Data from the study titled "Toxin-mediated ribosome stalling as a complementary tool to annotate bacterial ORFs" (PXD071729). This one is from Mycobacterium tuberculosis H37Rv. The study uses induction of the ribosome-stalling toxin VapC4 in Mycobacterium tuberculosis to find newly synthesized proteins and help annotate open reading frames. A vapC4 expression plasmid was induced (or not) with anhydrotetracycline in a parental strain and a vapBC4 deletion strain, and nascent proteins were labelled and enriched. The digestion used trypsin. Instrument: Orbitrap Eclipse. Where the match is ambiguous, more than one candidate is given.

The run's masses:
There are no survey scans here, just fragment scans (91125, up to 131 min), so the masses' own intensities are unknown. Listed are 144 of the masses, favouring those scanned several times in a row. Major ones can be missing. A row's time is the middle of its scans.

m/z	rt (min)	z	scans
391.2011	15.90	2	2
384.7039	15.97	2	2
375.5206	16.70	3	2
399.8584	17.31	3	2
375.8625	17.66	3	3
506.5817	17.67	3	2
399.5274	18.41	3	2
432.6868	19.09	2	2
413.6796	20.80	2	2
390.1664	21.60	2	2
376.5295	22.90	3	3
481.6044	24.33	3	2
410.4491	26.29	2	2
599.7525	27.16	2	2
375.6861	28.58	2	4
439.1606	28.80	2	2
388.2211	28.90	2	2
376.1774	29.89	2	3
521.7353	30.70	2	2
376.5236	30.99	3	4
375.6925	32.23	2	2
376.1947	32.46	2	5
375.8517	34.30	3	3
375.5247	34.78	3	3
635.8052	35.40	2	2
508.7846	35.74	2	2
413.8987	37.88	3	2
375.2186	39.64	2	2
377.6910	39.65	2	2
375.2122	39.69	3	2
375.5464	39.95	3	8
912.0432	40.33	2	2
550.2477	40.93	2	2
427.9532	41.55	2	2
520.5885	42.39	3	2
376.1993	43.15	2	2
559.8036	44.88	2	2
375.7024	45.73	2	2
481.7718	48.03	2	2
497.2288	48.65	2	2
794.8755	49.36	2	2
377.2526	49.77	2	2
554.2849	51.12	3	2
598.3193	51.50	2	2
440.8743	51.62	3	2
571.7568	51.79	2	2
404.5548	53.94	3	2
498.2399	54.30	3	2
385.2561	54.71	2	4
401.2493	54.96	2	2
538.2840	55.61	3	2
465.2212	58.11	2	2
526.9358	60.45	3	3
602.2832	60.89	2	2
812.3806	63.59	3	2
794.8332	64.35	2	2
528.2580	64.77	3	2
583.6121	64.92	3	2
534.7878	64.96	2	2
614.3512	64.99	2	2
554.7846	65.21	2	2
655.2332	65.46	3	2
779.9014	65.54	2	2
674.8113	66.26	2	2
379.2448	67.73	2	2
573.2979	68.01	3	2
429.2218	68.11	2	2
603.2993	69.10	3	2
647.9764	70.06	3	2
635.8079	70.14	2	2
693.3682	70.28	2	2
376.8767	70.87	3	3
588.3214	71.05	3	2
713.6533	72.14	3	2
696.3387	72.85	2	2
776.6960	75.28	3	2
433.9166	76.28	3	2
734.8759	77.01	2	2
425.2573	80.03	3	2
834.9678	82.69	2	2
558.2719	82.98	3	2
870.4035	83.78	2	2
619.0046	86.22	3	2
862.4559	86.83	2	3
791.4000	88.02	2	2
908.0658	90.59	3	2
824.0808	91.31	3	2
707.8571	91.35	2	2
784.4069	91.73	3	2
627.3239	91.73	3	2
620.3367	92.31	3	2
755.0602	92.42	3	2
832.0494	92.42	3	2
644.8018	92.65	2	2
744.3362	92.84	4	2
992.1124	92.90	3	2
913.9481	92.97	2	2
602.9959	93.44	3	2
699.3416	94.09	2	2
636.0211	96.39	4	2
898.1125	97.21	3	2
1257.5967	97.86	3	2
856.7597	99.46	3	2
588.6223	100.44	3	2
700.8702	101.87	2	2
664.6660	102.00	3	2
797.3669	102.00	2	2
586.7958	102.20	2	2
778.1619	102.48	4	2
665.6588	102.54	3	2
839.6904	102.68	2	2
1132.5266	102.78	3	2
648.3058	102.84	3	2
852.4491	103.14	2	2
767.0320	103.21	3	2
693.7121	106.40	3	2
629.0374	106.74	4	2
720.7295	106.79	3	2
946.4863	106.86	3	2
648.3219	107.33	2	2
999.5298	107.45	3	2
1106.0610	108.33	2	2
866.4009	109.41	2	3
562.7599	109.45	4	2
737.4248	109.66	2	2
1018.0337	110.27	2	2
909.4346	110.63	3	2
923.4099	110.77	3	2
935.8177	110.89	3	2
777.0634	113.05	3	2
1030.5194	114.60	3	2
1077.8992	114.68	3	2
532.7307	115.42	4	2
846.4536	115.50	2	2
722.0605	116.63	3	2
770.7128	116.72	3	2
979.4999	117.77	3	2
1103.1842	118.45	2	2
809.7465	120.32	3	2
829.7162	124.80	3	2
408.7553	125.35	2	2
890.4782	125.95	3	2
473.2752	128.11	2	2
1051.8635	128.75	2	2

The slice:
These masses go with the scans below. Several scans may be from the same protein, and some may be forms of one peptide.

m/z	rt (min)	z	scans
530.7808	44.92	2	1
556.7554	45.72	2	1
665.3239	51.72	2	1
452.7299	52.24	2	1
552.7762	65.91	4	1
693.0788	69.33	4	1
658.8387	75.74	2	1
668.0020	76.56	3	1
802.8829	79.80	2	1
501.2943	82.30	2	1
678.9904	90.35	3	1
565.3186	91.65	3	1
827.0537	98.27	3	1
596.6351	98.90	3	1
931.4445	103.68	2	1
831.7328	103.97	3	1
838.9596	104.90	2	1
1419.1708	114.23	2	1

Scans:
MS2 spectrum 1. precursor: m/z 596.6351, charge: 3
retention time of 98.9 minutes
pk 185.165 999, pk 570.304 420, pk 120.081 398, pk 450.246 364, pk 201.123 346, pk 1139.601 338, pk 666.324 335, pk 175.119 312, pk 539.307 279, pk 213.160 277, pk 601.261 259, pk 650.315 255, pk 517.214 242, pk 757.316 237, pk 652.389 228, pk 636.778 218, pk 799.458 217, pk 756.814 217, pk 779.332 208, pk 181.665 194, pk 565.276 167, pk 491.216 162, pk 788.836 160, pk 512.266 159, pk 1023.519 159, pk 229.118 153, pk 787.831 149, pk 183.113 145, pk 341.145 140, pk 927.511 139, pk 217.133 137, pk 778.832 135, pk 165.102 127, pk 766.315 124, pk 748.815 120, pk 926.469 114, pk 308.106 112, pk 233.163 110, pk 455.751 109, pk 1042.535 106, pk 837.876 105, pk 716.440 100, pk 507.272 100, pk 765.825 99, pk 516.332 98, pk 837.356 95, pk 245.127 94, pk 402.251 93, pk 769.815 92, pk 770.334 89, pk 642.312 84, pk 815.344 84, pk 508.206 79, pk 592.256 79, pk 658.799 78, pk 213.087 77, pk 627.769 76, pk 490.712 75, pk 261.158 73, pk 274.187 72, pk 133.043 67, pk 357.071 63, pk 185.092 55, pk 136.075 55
Top hit: EVLFC(cam)PDQFLGAHVR
Conf.: very strong, 99%
Other contenders: none found
Protein: Quinolinate synthase (nadA, P9WJK1)
What each peak is: y1 at 175.119; y2 at 274.187; y5 at 539.307; y6 at 652.389; y7 at 799.458; y8 at 927.511; y9 at 1042.535; y10 at 1139.601; y10^2 at 570.304; y11^2 at 650.315; b2 at 229.118; y8-17^2 at 455.751; a2 at 201.123; internal PDQ at 341.145; F immonium at 120.081; C(cam) immonium at 133.043

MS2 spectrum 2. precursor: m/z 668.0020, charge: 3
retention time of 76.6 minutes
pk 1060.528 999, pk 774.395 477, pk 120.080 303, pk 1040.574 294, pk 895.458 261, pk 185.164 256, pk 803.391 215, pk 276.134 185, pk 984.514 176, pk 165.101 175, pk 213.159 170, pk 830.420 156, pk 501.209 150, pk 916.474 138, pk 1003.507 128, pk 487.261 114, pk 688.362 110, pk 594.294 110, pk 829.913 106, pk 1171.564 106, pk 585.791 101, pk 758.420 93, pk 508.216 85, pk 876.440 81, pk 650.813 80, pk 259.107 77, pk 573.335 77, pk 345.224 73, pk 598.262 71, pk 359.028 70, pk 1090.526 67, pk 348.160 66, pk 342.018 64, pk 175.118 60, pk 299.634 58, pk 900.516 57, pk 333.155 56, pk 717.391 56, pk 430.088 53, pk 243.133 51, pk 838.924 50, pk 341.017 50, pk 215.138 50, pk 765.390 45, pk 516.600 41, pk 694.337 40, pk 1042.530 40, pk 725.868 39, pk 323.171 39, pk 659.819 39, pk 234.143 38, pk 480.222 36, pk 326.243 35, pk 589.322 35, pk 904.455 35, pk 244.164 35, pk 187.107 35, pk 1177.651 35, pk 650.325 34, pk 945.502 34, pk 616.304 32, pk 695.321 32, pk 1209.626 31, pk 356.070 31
Top hit: HYEAPPPPQPEPLFEPR as its M+1 isotope
Conf.: weak, 60%
Other contenders: something unlisted (weak, 40%)
Protein: Probable conserved transmembrane protein rich in alanine and arginine and proline (Rv3604c, O06278), if the peptide is right
What each peak is: y1 at 175.118; y6 at 758.420; y8 at 984.514; y10 at 1209.626; b4 at 501.209; b5 at 598.262; b5^2 at 299.634; b6 at 695.321; b6^2 at 348.160; F immonium at 120.080

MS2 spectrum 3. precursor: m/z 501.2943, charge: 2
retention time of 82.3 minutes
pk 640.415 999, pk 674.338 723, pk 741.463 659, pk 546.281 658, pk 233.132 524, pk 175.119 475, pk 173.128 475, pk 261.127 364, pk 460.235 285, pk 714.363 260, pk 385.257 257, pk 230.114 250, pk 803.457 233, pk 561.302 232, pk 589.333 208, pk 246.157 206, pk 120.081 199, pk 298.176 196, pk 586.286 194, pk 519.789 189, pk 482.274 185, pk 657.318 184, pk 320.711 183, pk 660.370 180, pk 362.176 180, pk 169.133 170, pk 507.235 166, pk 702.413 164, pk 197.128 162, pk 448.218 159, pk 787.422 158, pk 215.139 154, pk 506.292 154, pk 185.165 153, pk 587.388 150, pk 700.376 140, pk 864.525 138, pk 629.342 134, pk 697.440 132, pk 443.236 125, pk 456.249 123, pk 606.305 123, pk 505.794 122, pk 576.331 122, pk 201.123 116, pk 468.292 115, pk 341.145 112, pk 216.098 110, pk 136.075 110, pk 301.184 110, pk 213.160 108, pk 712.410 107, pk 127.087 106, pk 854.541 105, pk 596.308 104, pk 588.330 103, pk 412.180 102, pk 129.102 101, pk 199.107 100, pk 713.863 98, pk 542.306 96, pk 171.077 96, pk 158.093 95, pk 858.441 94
Top hit: M(ox)ITPAALLR
Conf.: very strong, 99%
Other contenders: none found
Protein: Quinolinate synthase (nadA, P9WJK1)
What each peak is: y1 at 175.119; y6 at 640.415; y6^2 at 320.711; y7 at 741.463; y8 at 854.541; b2 at 261.127; b3 at 362.176; y1-17 at 158.093; b2-64 at 197.128; b3-64 at 298.176; a2 at 233.132

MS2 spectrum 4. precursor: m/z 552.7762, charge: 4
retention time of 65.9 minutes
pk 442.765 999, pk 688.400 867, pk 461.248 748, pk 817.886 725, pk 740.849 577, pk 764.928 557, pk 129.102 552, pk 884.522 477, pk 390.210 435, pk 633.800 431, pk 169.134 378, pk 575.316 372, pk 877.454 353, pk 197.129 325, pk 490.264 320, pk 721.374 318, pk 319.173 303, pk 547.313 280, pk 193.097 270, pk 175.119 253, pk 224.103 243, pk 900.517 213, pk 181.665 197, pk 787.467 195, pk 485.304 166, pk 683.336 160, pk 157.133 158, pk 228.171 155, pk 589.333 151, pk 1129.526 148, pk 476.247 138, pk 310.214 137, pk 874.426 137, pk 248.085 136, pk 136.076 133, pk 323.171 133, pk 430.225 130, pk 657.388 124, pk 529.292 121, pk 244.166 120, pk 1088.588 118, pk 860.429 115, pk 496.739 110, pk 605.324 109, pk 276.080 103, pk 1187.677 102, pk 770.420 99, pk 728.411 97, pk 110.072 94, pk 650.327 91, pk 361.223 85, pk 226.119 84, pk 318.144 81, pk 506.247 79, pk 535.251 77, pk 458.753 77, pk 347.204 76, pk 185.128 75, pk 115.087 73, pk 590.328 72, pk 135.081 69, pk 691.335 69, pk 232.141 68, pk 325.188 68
Top hit: RC(cam)LVEGADEVHVDPGIAASGR
Conf.: very strong, 99%
Other contenders: none found
Protein: Quinolinate synthase (nadA, P9WJK1)
What each peak is: y1 at 175.119; y2 at 232.141; y3 at 319.173; y4 at 390.210; y5 at 461.248; y8 at 728.411; b3 at 430.225; b4 at 529.292; b10 at 1129.526; b11^2 at 633.800; b12^2 at 683.336; b13^2 at 740.849; b15^2 at 817.886; b16^2 at 874.426; H immonium at 110.072

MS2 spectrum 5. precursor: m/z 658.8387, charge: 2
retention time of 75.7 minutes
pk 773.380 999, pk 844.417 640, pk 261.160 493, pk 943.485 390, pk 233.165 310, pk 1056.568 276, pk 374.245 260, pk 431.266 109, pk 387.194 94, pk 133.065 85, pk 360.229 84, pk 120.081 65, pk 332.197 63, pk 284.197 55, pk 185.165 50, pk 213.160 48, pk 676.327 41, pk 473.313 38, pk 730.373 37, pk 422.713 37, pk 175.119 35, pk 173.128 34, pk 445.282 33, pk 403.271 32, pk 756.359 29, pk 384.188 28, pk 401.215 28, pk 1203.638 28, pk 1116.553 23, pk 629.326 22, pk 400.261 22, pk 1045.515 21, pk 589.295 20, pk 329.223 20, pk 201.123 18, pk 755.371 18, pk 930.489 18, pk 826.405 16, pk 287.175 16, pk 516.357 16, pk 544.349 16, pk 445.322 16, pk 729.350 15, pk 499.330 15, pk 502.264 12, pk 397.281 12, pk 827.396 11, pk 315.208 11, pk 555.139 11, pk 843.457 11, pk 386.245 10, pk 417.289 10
Top hit: SLADSITPDELR
Conf.: strong, 90%
Other contenders: none found
Protein: Quinolinate synthase (nadA, P9WJK1)
What each peak is: y1 at 175.119; y5 at 629.326; y6 at 730.373; y7 at 843.457; y8 at 930.489; y9 at 1045.515; y10 at 1116.553; b2 at 201.123; a2 at 173.128

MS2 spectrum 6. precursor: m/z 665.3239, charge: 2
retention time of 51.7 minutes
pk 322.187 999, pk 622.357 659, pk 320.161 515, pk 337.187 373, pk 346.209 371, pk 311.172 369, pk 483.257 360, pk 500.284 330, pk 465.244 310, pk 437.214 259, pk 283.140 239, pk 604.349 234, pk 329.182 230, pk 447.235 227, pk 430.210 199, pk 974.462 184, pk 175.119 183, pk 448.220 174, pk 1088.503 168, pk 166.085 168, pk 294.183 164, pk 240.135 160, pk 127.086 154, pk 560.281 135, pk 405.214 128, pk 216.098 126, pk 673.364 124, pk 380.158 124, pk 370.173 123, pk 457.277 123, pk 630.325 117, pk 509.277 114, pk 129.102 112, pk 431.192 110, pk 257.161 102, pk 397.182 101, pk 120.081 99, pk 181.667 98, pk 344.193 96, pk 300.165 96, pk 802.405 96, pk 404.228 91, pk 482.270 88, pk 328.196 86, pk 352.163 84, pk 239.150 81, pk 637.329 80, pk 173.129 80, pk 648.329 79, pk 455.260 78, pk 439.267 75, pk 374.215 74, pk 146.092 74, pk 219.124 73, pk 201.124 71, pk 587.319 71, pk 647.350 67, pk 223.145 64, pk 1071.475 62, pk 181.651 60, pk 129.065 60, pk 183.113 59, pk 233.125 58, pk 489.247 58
Top hit: AGINGDELADQAR
Conf.: strong, 90%
Other contenders: none found
Protein: Quinolinate synthase (nadA, P9WJK1)
What each peak is: y1 at 175.119; y3 at 374.215; y4 at 489.247; y5 at 560.281; y6 at 673.364; y6^2 at 337.187; y7 at 802.405; y9 at 974.462; y10 at 1088.503; b2 at 129.065; y10-17 at 1071.475

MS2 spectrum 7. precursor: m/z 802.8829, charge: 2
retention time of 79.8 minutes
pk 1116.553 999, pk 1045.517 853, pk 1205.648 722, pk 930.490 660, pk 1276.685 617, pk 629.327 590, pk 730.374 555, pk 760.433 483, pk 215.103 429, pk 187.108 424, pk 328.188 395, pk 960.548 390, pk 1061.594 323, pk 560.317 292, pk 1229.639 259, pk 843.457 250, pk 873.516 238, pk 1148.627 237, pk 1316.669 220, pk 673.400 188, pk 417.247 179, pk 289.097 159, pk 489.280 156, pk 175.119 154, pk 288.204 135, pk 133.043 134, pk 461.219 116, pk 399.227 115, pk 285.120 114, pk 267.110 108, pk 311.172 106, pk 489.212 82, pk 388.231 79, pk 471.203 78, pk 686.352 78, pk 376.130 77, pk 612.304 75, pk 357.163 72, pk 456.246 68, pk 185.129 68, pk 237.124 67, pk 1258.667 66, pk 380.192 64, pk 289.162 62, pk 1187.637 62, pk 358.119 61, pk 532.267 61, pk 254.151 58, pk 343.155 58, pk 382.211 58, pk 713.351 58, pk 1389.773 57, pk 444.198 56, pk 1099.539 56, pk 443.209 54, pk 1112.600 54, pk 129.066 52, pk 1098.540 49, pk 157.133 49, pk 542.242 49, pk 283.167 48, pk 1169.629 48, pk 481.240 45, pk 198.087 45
Relative to scan 5, the neutral mass is about 288.09 Da heavier. Recurring here: scan 5's y1, y5, y6, y7, y8, y9 and y10. Shifted by that mass: that scan's b2 to 489.212 (b5 here).
Top hit: AGC(cam)SLADSITPDELR
Conf.: very strong, 99%
Other contenders: none found
Protein: Quinolinate synthase (nadA, P9WJK1)
What each peak is: y1 at 175.119; y2 at 288.204; y3 at 417.247; y5 at 629.327; y6 at 730.374; y7 at 843.457; y8 at 930.490; y9 at 1045.517; y10 at 1116.553; y11 at 1229.639; y12 at 1316.669; b2 at 129.066; b3 at 289.097; b4 at 376.130; b5 at 489.212; y5-17 at 612.304; y6-17 at 713.351; y10-18 at 1098.540; b4-18 at 358.119; b5-18 at 471.203; b6-18 at 542.242; a5 at 461.219; internal LA-28 at 157.133; internal LA at 185.129; C(cam) immonium at 133.043; y10-18 isotope at 1099.539
Likely co-fragmented peptide: DVIAGSTSLSIATVNR [z=2] - b2 at 215.103; y2 at 289.162; b3 at 328.188; y3 at 388.231; b4 at 399.227; b5 at 456.246; y4 at 489.280; y5 at 560.317; y6 at 673.400; y7 at 760.433; y8 at 873.516; y9 at 960.548; y10 at 1061.594; y11 at 1148.627; y12 at 1205.648; y13 at 1276.685; y14 at 1389.773

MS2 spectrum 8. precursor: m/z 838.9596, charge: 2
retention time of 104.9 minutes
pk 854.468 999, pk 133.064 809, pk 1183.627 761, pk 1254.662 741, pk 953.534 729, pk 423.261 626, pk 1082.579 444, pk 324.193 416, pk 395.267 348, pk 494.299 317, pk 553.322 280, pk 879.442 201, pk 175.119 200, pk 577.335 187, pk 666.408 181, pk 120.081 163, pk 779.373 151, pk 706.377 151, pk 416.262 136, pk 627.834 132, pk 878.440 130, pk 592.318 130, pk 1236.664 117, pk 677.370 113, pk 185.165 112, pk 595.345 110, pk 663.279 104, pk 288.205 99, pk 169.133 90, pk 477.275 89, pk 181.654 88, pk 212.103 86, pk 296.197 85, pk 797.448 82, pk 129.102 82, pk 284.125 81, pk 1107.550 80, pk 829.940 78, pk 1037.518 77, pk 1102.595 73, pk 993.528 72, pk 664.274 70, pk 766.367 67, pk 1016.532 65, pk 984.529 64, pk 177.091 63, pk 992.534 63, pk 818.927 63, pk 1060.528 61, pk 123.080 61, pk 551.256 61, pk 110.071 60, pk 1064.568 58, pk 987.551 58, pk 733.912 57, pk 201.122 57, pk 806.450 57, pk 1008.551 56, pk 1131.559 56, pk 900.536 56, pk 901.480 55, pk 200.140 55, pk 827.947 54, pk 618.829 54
Top hit: (pyro)-QVLVATEVGMLHQLR
Conf.: very strong, 99%
Other contenders: none found
Protein: Quinolinate synthase (nadA, P9WJK1)
What each peak is: y1 at 175.119; y2 at 288.205; y3 at 416.262; y4 at 553.322; y5 at 666.408; y6 at 797.448; y7 at 854.468; y8 at 953.534; y8^2 at 477.275; y9 at 1082.579; y10 at 1183.627; y10^2 at 592.318; y11 at 1254.662; y11^2 at 627.834; y12^2 at 677.370; y13^2 at 733.912; b3 at 324.193; b4 at 423.261; b5 at 494.299; b6 at 595.345; y9-18 at 1064.568; y11-18 at 1236.664; y11-18^2 at 618.829; b6-18 at 577.335; b7-18 at 706.377; a3 at 296.197; a4 at 395.267; H immonium at 110.071

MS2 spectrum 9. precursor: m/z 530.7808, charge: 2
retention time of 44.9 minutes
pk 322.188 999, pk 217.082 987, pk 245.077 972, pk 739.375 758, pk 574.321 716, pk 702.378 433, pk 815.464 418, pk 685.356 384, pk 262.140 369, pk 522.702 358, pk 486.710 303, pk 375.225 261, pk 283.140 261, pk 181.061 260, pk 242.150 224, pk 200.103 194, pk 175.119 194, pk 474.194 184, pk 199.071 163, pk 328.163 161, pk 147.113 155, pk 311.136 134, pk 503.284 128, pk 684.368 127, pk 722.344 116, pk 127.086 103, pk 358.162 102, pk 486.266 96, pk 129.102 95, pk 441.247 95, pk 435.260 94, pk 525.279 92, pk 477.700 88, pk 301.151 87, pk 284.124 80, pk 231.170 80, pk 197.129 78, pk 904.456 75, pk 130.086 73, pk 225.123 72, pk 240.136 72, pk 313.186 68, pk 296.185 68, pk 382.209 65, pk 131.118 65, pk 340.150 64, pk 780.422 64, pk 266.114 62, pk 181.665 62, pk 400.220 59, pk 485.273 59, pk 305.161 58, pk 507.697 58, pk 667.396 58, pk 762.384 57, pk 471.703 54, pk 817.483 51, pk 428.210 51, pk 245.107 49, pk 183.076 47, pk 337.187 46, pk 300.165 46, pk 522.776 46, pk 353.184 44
Top hit: RAAPEVDFR
Conf.: very strong, 98%
Other contenders: none found
Protein: Quinolinate synthase (nadA, P9WJK1)
What each peak is: y1 at 175.119; y2 at 322.188; y6 at 762.384; y8 at 904.456; b5 at 525.279; b7 at 739.375; y2-17 at 305.161; b7-17 at 722.344
Likely co-fragmented peptide: DELQAQIDK [z=2] - y1 at 147.113; b2 at 245.077; y2 at 262.140; b3 at 358.162; y3 at 375.225; y4 at 503.284; y5 at 574.321; y6 at 702.378; y7 at 815.464

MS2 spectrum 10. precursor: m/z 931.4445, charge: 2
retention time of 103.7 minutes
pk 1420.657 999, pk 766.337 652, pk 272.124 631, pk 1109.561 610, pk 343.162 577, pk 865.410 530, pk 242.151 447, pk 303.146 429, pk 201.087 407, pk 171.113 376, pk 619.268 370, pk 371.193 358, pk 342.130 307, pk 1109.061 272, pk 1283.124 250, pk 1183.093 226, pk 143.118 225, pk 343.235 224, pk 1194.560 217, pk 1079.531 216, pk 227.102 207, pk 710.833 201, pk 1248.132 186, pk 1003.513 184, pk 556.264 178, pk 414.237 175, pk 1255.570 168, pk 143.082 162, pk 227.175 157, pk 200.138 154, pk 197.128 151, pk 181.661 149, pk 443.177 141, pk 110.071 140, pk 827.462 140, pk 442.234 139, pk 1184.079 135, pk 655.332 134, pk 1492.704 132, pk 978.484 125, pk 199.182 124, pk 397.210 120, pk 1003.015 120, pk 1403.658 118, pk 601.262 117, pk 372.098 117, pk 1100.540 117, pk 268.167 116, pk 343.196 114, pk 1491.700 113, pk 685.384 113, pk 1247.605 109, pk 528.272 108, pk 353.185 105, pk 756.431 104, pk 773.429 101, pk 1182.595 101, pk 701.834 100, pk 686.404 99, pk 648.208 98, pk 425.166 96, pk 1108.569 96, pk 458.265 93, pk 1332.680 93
Top hit: VAAEAPEDTIVFC(cam)GVHF
Conf.: very strong, 99%
Other contenders: none found
Protein: Quinolinate synthase (nadA, P9WJK1)
What each peak is: y2 at 303.146; y5 at 619.268; y6 at 766.337; y7 at 865.410; y8 at 978.484; y9 at 1079.531; y10 at 1194.560; y12 at 1420.657; y12^2 at 710.833; y13 at 1491.700; b2 at 171.113; b3 at 242.151; b4 at 371.193; b5 at 442.234; b13 at 1403.658; y12-18^2 at 701.834; b4-18 at 353.185; a2 at 143.118; a4 at 343.196; a5 at 414.237; internal AA at 143.082; internal AE at 201.087; internal PE at 227.102; internal AAE at 272.124; internal PED at 342.130; internal AAEA at 343.162; internal PEDT at 443.177; internal PEDTI at 556.264; internal PEDTIV at 655.332; H immonium at 110.071; y13 isotope at 1492.704

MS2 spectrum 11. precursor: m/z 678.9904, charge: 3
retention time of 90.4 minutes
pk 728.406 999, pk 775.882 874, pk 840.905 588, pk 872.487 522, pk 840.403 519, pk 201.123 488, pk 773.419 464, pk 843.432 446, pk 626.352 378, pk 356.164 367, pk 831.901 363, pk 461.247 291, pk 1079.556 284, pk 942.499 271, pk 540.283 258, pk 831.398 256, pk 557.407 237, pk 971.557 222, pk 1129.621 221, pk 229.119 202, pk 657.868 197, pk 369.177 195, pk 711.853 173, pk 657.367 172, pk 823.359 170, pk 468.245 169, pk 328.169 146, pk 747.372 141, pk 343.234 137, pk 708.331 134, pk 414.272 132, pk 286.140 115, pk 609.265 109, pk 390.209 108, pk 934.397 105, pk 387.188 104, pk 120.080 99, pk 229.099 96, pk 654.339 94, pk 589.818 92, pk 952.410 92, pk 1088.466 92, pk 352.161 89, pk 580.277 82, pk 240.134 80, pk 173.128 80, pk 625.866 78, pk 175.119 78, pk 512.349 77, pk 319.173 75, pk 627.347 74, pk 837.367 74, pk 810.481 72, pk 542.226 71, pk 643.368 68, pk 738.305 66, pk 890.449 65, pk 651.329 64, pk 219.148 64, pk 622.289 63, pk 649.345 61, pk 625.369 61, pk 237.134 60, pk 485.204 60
Compared with scan 4, the neutral mass is about 173.13 Da lighter. The peaks in common include that scan's y1, y3, y4, y5 and y8. Moved by the same mass: that scan's b4 to 356.164 (b3 here).
Top hit: C(pyrocam)LVEGADEVHVDPGIAASGR
Conf.: moderate, 70%
Other contenders: something unlisted (very weak, 30%)
Protein: Quinolinate synthase (nadA, P9WJK1), if the peptide is right
What each peak is: y1 at 175.119; y3 at 319.173; y4 at 390.209; y5 at 461.247; y8 at 728.406; y9 at 843.432; y10 at 942.499; y11 at 1079.556; y11^2 at 540.283; y12^2 at 589.818; y13^2 at 654.339; y14^2 at 711.853; y15^2 at 747.372; y16^2 at 775.882; y17^2 at 840.403; b3 at 356.164; b4 at 485.204; b5 at 542.226; y17-18^2 at 831.398; a2 at 229.099; a3 at 328.169; internal VE-28 at 201.123; internal VE at 229.119; internal VH at 237.134; internal VEG at 286.140; internal HVD at 352.161; internal VDPG at 369.177; y17-18^2 isotope at 831.901; y17^2 isotope at 840.905

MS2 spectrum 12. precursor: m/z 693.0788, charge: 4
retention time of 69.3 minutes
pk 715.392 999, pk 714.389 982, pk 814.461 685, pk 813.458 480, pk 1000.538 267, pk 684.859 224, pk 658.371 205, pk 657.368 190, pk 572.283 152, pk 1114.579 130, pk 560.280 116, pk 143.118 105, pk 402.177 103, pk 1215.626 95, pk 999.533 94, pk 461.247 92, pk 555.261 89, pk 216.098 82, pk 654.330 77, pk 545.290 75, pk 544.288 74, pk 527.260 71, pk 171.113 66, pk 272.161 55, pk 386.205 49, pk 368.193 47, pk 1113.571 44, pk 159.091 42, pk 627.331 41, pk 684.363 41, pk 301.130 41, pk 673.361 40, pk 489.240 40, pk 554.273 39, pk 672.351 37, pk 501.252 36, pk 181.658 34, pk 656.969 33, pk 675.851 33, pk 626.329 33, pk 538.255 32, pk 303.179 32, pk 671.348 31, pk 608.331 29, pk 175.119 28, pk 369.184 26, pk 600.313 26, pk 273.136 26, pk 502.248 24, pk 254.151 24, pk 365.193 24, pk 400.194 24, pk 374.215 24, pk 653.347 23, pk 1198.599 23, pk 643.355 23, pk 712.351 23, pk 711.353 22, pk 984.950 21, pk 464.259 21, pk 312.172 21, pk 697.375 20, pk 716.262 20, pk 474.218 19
Compared with scan 6, the neutral mass is about 1439.65 Da heavier. Recurring here: that scan's y1, y3, y4, y5 and y6.
Top hit: NLHVWAGEC(cam)HVHAGINGDELADQAR
Conf.: strong, 90%
Other contenders: none found
Protein: Quinolinate synthase (nadA, P9WJK1)
What each peak is: y1 at 175.119; y3 at 374.215; y4 at 489.240; y5 at 560.280; y6 at 673.361; b3 at 365.193; b4 at 464.259; b10^3 at 402.177; W immonium at 159.091
Likely co-fragmented peptide: AVTNWVGPVGTGAR [z=2] - b2 at 171.113; b3 at 272.161; y3 at 303.179; b4 at 386.205; y5 at 461.247; b5 at 572.283; y7 at 657.368; b6 at 671.348; y8 at 714.389; y9 at 813.458; y10 at 999.533; y11 at 1113.571

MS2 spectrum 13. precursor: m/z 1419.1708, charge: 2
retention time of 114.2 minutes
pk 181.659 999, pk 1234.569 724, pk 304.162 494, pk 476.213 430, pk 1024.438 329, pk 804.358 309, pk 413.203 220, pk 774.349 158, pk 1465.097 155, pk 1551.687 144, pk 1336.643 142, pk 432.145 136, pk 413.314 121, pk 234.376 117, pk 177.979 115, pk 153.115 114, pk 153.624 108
Top hit: TDTLVDELTADITNTPLGYGGVDGDER
Conf.: weak, 60%
Other contenders: something unlisted (weak, 40%)
Protein: Quinolinate synthase (nadA, P9WJK1), if the peptide is right
What each peak is: y2 at 304.162; y4 at 476.213; y8 at 804.358; y10 at 1024.438; y12 at 1234.569; b7 at 774.349; b4-18 at 413.203

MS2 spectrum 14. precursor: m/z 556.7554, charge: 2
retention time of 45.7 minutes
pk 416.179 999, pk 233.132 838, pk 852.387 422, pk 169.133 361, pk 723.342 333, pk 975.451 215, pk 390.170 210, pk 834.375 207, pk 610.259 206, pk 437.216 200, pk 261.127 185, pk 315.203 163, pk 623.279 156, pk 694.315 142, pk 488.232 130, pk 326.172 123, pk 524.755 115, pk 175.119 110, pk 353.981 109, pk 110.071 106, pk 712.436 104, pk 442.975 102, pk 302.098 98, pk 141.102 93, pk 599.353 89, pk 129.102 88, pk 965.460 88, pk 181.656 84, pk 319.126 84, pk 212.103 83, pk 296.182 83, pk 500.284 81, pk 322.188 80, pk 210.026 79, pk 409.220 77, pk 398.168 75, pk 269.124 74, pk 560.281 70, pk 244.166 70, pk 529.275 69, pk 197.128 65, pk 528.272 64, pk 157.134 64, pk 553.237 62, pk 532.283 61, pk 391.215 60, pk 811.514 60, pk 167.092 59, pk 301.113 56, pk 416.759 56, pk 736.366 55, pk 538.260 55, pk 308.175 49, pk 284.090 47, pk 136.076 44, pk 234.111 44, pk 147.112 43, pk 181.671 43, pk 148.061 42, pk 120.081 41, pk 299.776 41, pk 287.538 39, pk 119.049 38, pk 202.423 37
Top hit: M(ox)IEIGHPGGGE
Conf.: very strong, 99%
Other contenders: none found
Protein: Quinolinate synthase (nadA, P9WJK1)
What each peak is: y1 at 148.061; y4 at 319.126; y5 at 416.179; y6 at 553.237; y7 at 610.259; y8 at 723.342; y9 at 852.387; b2 at 261.127; b3 at 390.170; b5 at 560.281; b10 at 965.460; y4-18 at 301.113; y5-18 at 398.168; y9-18 at 834.375; b2-64 at 197.128; b3-64 at 326.172; a2 at 233.132; a5 at 532.283; p-64^2 at 524.755; internal PGG at 212.103; internal PGGG at 269.124; internal IGH at 308.175; internal EIGH at 437.216; H immonium at 110.071

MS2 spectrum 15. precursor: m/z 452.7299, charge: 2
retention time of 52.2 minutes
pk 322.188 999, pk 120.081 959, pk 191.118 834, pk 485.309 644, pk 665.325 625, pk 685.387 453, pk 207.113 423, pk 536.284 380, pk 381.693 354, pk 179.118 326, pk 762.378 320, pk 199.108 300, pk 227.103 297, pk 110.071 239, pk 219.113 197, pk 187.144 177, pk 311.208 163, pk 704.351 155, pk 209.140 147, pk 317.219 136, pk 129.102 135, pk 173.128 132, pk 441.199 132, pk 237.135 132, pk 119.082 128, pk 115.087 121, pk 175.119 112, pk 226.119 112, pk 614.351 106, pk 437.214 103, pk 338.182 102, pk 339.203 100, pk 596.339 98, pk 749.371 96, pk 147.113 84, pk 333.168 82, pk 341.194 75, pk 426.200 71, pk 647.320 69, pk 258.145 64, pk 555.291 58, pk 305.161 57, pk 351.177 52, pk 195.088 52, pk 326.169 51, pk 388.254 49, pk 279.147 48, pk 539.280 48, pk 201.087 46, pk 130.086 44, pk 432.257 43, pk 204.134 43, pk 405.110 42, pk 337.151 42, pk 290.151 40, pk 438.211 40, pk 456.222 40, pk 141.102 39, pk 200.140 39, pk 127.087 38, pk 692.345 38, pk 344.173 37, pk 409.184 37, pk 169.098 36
Relative to scan 9, the neutral mass is about 156.10 Da lighter. Shared peaks include that scan's y1, y2 and y6.
Top hit: AAPEVDFR
Conf.: very strong, 99%
Other contenders: none found
Protein: Quinolinate synthase (nadA, P9WJK1)
What each peak is: y1 at 175.119; y2 at 322.188; y3 at 437.214; y4 at 536.284; y5 at 665.325; y5^2 at 333.168; y6 at 762.378; y6^2 at 381.693; y2-17 at 305.161; y5-18 at 647.320; a2 at 115.087; internal PEV at 326.169; internal PEVD at 441.199; F immonium at 120.081
Likely co-fragmented peptide: AFAEPAGIK [z=2] - y1 at 147.113; b2 at 219.113; b3 at 290.151; y3 at 317.219; y4 at 388.254; y5 at 485.309; y6 at 614.351; y7 at 685.387

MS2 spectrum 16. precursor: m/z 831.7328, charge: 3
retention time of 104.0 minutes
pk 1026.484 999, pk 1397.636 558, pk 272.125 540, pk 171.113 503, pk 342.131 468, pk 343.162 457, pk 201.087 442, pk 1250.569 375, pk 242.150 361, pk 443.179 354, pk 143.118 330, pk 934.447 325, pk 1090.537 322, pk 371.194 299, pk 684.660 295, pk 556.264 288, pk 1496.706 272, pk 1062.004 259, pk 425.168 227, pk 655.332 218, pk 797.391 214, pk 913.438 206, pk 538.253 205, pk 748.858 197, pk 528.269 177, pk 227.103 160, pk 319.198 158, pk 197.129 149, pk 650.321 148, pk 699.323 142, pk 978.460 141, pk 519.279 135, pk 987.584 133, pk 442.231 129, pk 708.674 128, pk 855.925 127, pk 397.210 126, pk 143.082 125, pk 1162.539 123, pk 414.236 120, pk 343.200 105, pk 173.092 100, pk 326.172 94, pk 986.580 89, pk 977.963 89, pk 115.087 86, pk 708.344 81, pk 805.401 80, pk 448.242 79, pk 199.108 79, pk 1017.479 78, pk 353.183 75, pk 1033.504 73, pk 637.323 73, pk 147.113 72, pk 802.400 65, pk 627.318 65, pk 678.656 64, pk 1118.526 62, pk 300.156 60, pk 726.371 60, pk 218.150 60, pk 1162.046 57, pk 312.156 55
Against scan 10, this peptide measures about 631.30 Da heavier. The peaks in common include that scan's b2, b3, b4 and b5. Moved by the same mass, divided by the ion's charge: scan 10's y2 to 934.447 (y8 here), y5 to 1250.569 (y11 here), y6 to 1397.636 (y12 here), y7 to 1496.706 (y13 here), y12^2 to 1026.484 (y18^2 here).
Top hit: VAAEAPEDTIVFC(cam)GVHFMAETAK
Conf.: very strong, 99%
Other contenders: none found
Protein: Quinolinate synthase (nadA, P9WJK1)
What each peak is: y1 at 147.113; y2 at 218.150; y3 at 319.198; y4 at 448.242; y5 at 519.279; y6 at 650.321; y7 at 797.391; y8 at 934.447; y10 at 1090.537; y11 at 1250.569; y12 at 1397.636; y12^2 at 699.323; y13 at 1496.706; y13^2 at 748.858; y14^2 at 805.401; y15^2 at 855.925; y16^2 at 913.438; y17^2 at 977.963; y18^2 at 1026.484; y19^2 at 1062.004; y21^2 at 1162.046; b2 at 171.113; b3 at 242.150; b4 at 371.194; b5 at 442.231; y18-18^2 at 1017.479; b4-18 at 353.183; a2 at 143.118; a4 at 343.200; a5 at 414.236; internal AA-28 at 115.087; internal AA at 143.082; internal TA at 173.092; internal PE-28 at 199.108; internal AE at 201.087; internal PE at 227.103; internal AAE at 272.125; internal PED at 342.131; internal AAEA at 343.162; internal PEDT at 443.179; internal PEDTI at 556.264; internal PEDTIV at 655.332; y17^2 isotope at 978.460; y21^2 isotope at 1162.539

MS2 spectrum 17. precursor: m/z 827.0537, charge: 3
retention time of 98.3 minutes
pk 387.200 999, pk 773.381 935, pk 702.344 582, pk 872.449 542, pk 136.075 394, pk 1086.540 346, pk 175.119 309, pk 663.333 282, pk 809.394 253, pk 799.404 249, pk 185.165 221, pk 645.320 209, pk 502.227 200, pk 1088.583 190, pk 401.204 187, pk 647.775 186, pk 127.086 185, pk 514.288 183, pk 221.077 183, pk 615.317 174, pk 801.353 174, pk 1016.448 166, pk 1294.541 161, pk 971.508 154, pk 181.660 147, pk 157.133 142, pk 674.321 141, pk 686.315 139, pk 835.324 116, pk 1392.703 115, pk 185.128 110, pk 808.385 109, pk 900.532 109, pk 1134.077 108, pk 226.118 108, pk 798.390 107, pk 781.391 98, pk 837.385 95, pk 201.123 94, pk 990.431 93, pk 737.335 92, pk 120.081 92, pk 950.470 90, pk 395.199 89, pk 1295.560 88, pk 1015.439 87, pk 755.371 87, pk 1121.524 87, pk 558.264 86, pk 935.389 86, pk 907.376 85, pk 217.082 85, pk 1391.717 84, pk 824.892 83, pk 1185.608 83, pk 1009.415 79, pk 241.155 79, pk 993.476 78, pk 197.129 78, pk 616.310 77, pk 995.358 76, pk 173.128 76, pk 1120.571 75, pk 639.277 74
Top hit: ALTDIC(cam)C(cam)TSSNAVDVVASIDPDR
Conf.: very strong, 99%
Other contenders: none found
Protein: Quinolinate synthase (nadA, P9WJK1)
What each peak is: y1 at 175.119; y3 at 387.200; y4 at 502.227; y5 at 615.317; y6 at 702.344; y7 at 773.381; y8 at 872.449; y9 at 971.508; y10 at 1086.540; y11 at 1185.608; b2 at 185.128; b4 at 401.204; b5 at 514.288; b6 at 674.321; b8 at 935.389; b12 at 1294.541; y7-18 at 755.371; a2 at 157.133; internal SI-28 at 173.128; internal SI at 201.123; internal TD at 217.082

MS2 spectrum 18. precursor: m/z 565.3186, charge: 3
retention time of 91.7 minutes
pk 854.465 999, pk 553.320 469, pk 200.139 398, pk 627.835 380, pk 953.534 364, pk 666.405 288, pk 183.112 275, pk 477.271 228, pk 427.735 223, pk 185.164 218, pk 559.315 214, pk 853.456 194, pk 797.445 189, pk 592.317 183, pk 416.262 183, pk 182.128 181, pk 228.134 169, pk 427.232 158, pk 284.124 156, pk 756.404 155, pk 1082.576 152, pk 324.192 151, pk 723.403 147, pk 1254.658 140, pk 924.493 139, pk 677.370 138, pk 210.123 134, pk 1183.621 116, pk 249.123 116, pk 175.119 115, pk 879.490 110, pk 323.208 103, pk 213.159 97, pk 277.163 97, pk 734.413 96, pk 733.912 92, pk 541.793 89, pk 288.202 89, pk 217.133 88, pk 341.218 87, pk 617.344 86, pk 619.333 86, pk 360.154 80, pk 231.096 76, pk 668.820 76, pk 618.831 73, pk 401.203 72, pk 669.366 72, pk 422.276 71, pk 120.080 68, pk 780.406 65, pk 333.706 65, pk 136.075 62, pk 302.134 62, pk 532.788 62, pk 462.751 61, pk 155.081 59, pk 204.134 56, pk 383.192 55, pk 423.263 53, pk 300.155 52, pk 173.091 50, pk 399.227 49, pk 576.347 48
Relative to scan 8, this peptide measures about 17.03 Da heavier. Recurring here: scan 8's y8^2, y9, y10, y10^2, y11, y11^2, y12^2 and y13^2. Shifted by that mass: scan 8's b3 to 341.218.
Top hit: QVLVATEVGMLHQLR
Conf.: very strong, 99%
Other contenders: none found
Protein: Quinolinate synthase (nadA, P9WJK1)
What each peak is: y1 at 175.119; y2 at 288.202; y3 at 416.262; y4 at 553.320; y4^2 at 277.163; y5 at 666.405; y5^2 at 333.706; y6 at 797.445; y6^2 at 399.227; y7 at 854.465; y7^2 at 427.735; y8 at 953.534; y8^2 at 477.271; y9 at 1082.576; y9^2 at 541.793; y10 at 1183.621; y10^2 at 592.317; y11 at 1254.658; y11^2 at 627.835; y12^2 at 677.370; y13^2 at 733.912; b2 at 228.134; b3 at 341.218; y9-18^2 at 532.788; y11-18^2 at 618.831; b2-18 at 210.123; b3-18 at 323.208; b3-17 at 324.192; b4-18 at 422.276; b4-17 at 423.263; b7-18 at 723.403; b9-18 at 879.490; a2 at 200.139; p-18^3 at 559.315; internal AT-18 at 155.081; internal AT at 173.091; internal VL-28 at 185.164; internal VL at 213.159; internal TE at 231.096; internal ATE-18 at 284.124; internal ATE at 302.134; internal VATE at 401.203; y11-18^2 isotope at 619.333; y13^2 isotope at 734.413

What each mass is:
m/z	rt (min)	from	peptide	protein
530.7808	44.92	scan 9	RAAPEVDFR	nadA
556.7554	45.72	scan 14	M(ox)IEIGHPGGGE	nadA
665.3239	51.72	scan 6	AGINGDELADQAR	nadA
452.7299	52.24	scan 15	AAPEVDFR	nadA
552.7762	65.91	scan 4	RC(cam)LVEGADEVHVDPGIAASGR	nadA
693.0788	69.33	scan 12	NLHVWAGEC(cam)HVHAGINGDELADQAR	nadA
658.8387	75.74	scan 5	SLADSITPDELR	nadA
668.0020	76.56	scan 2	HYEAPPPPQPEPLFEPR as its M+1 isotope (uncertain)	Probable conserved transmembrane protein rich in alanine and arginine and proline (O06278), if the peptide is right
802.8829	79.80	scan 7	AGC(cam)SLADSITPDELR	nadA
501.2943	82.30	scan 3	M(ox)ITPAALLR	nadA
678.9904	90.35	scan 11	C(pyrocam)LVEGADEVHVDPGIAASGR (uncertain)	nadA, if the peptide is right
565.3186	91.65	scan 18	QVLVATEVGMLHQLR	nadA
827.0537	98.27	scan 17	ALTDIC(cam)C(cam)TSSNAVDVVASIDPDR	nadA
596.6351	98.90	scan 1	EVLFC(cam)PDQFLGAHVR	nadA
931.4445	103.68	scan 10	VAAEAPEDTIVFC(cam)GVHF	nadA
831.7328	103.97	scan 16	VAAEAPEDTIVFC(cam)GVHFMAETAK	nadA
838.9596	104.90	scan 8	(pyro)-QVLVATEVGMLHQLR	nadA
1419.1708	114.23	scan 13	TDTLVDELTADITNTPLGYGGVDGDER (uncertain)	nadA, if the peptide is right

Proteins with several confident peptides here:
- Scans 1, 3, 4, 5, 6, 7, 8, 9, 10, 12, 14, 15, 16, 17 and 18: 14 peptides of Quinolinate synthase (nadA, P9WJK1). These scans cover residues 75-97, 112-126, 149-186, 193-217, 269-292, 305-333 and 339-349 of its 349 residues. Scans 11 and 13 may belong here too.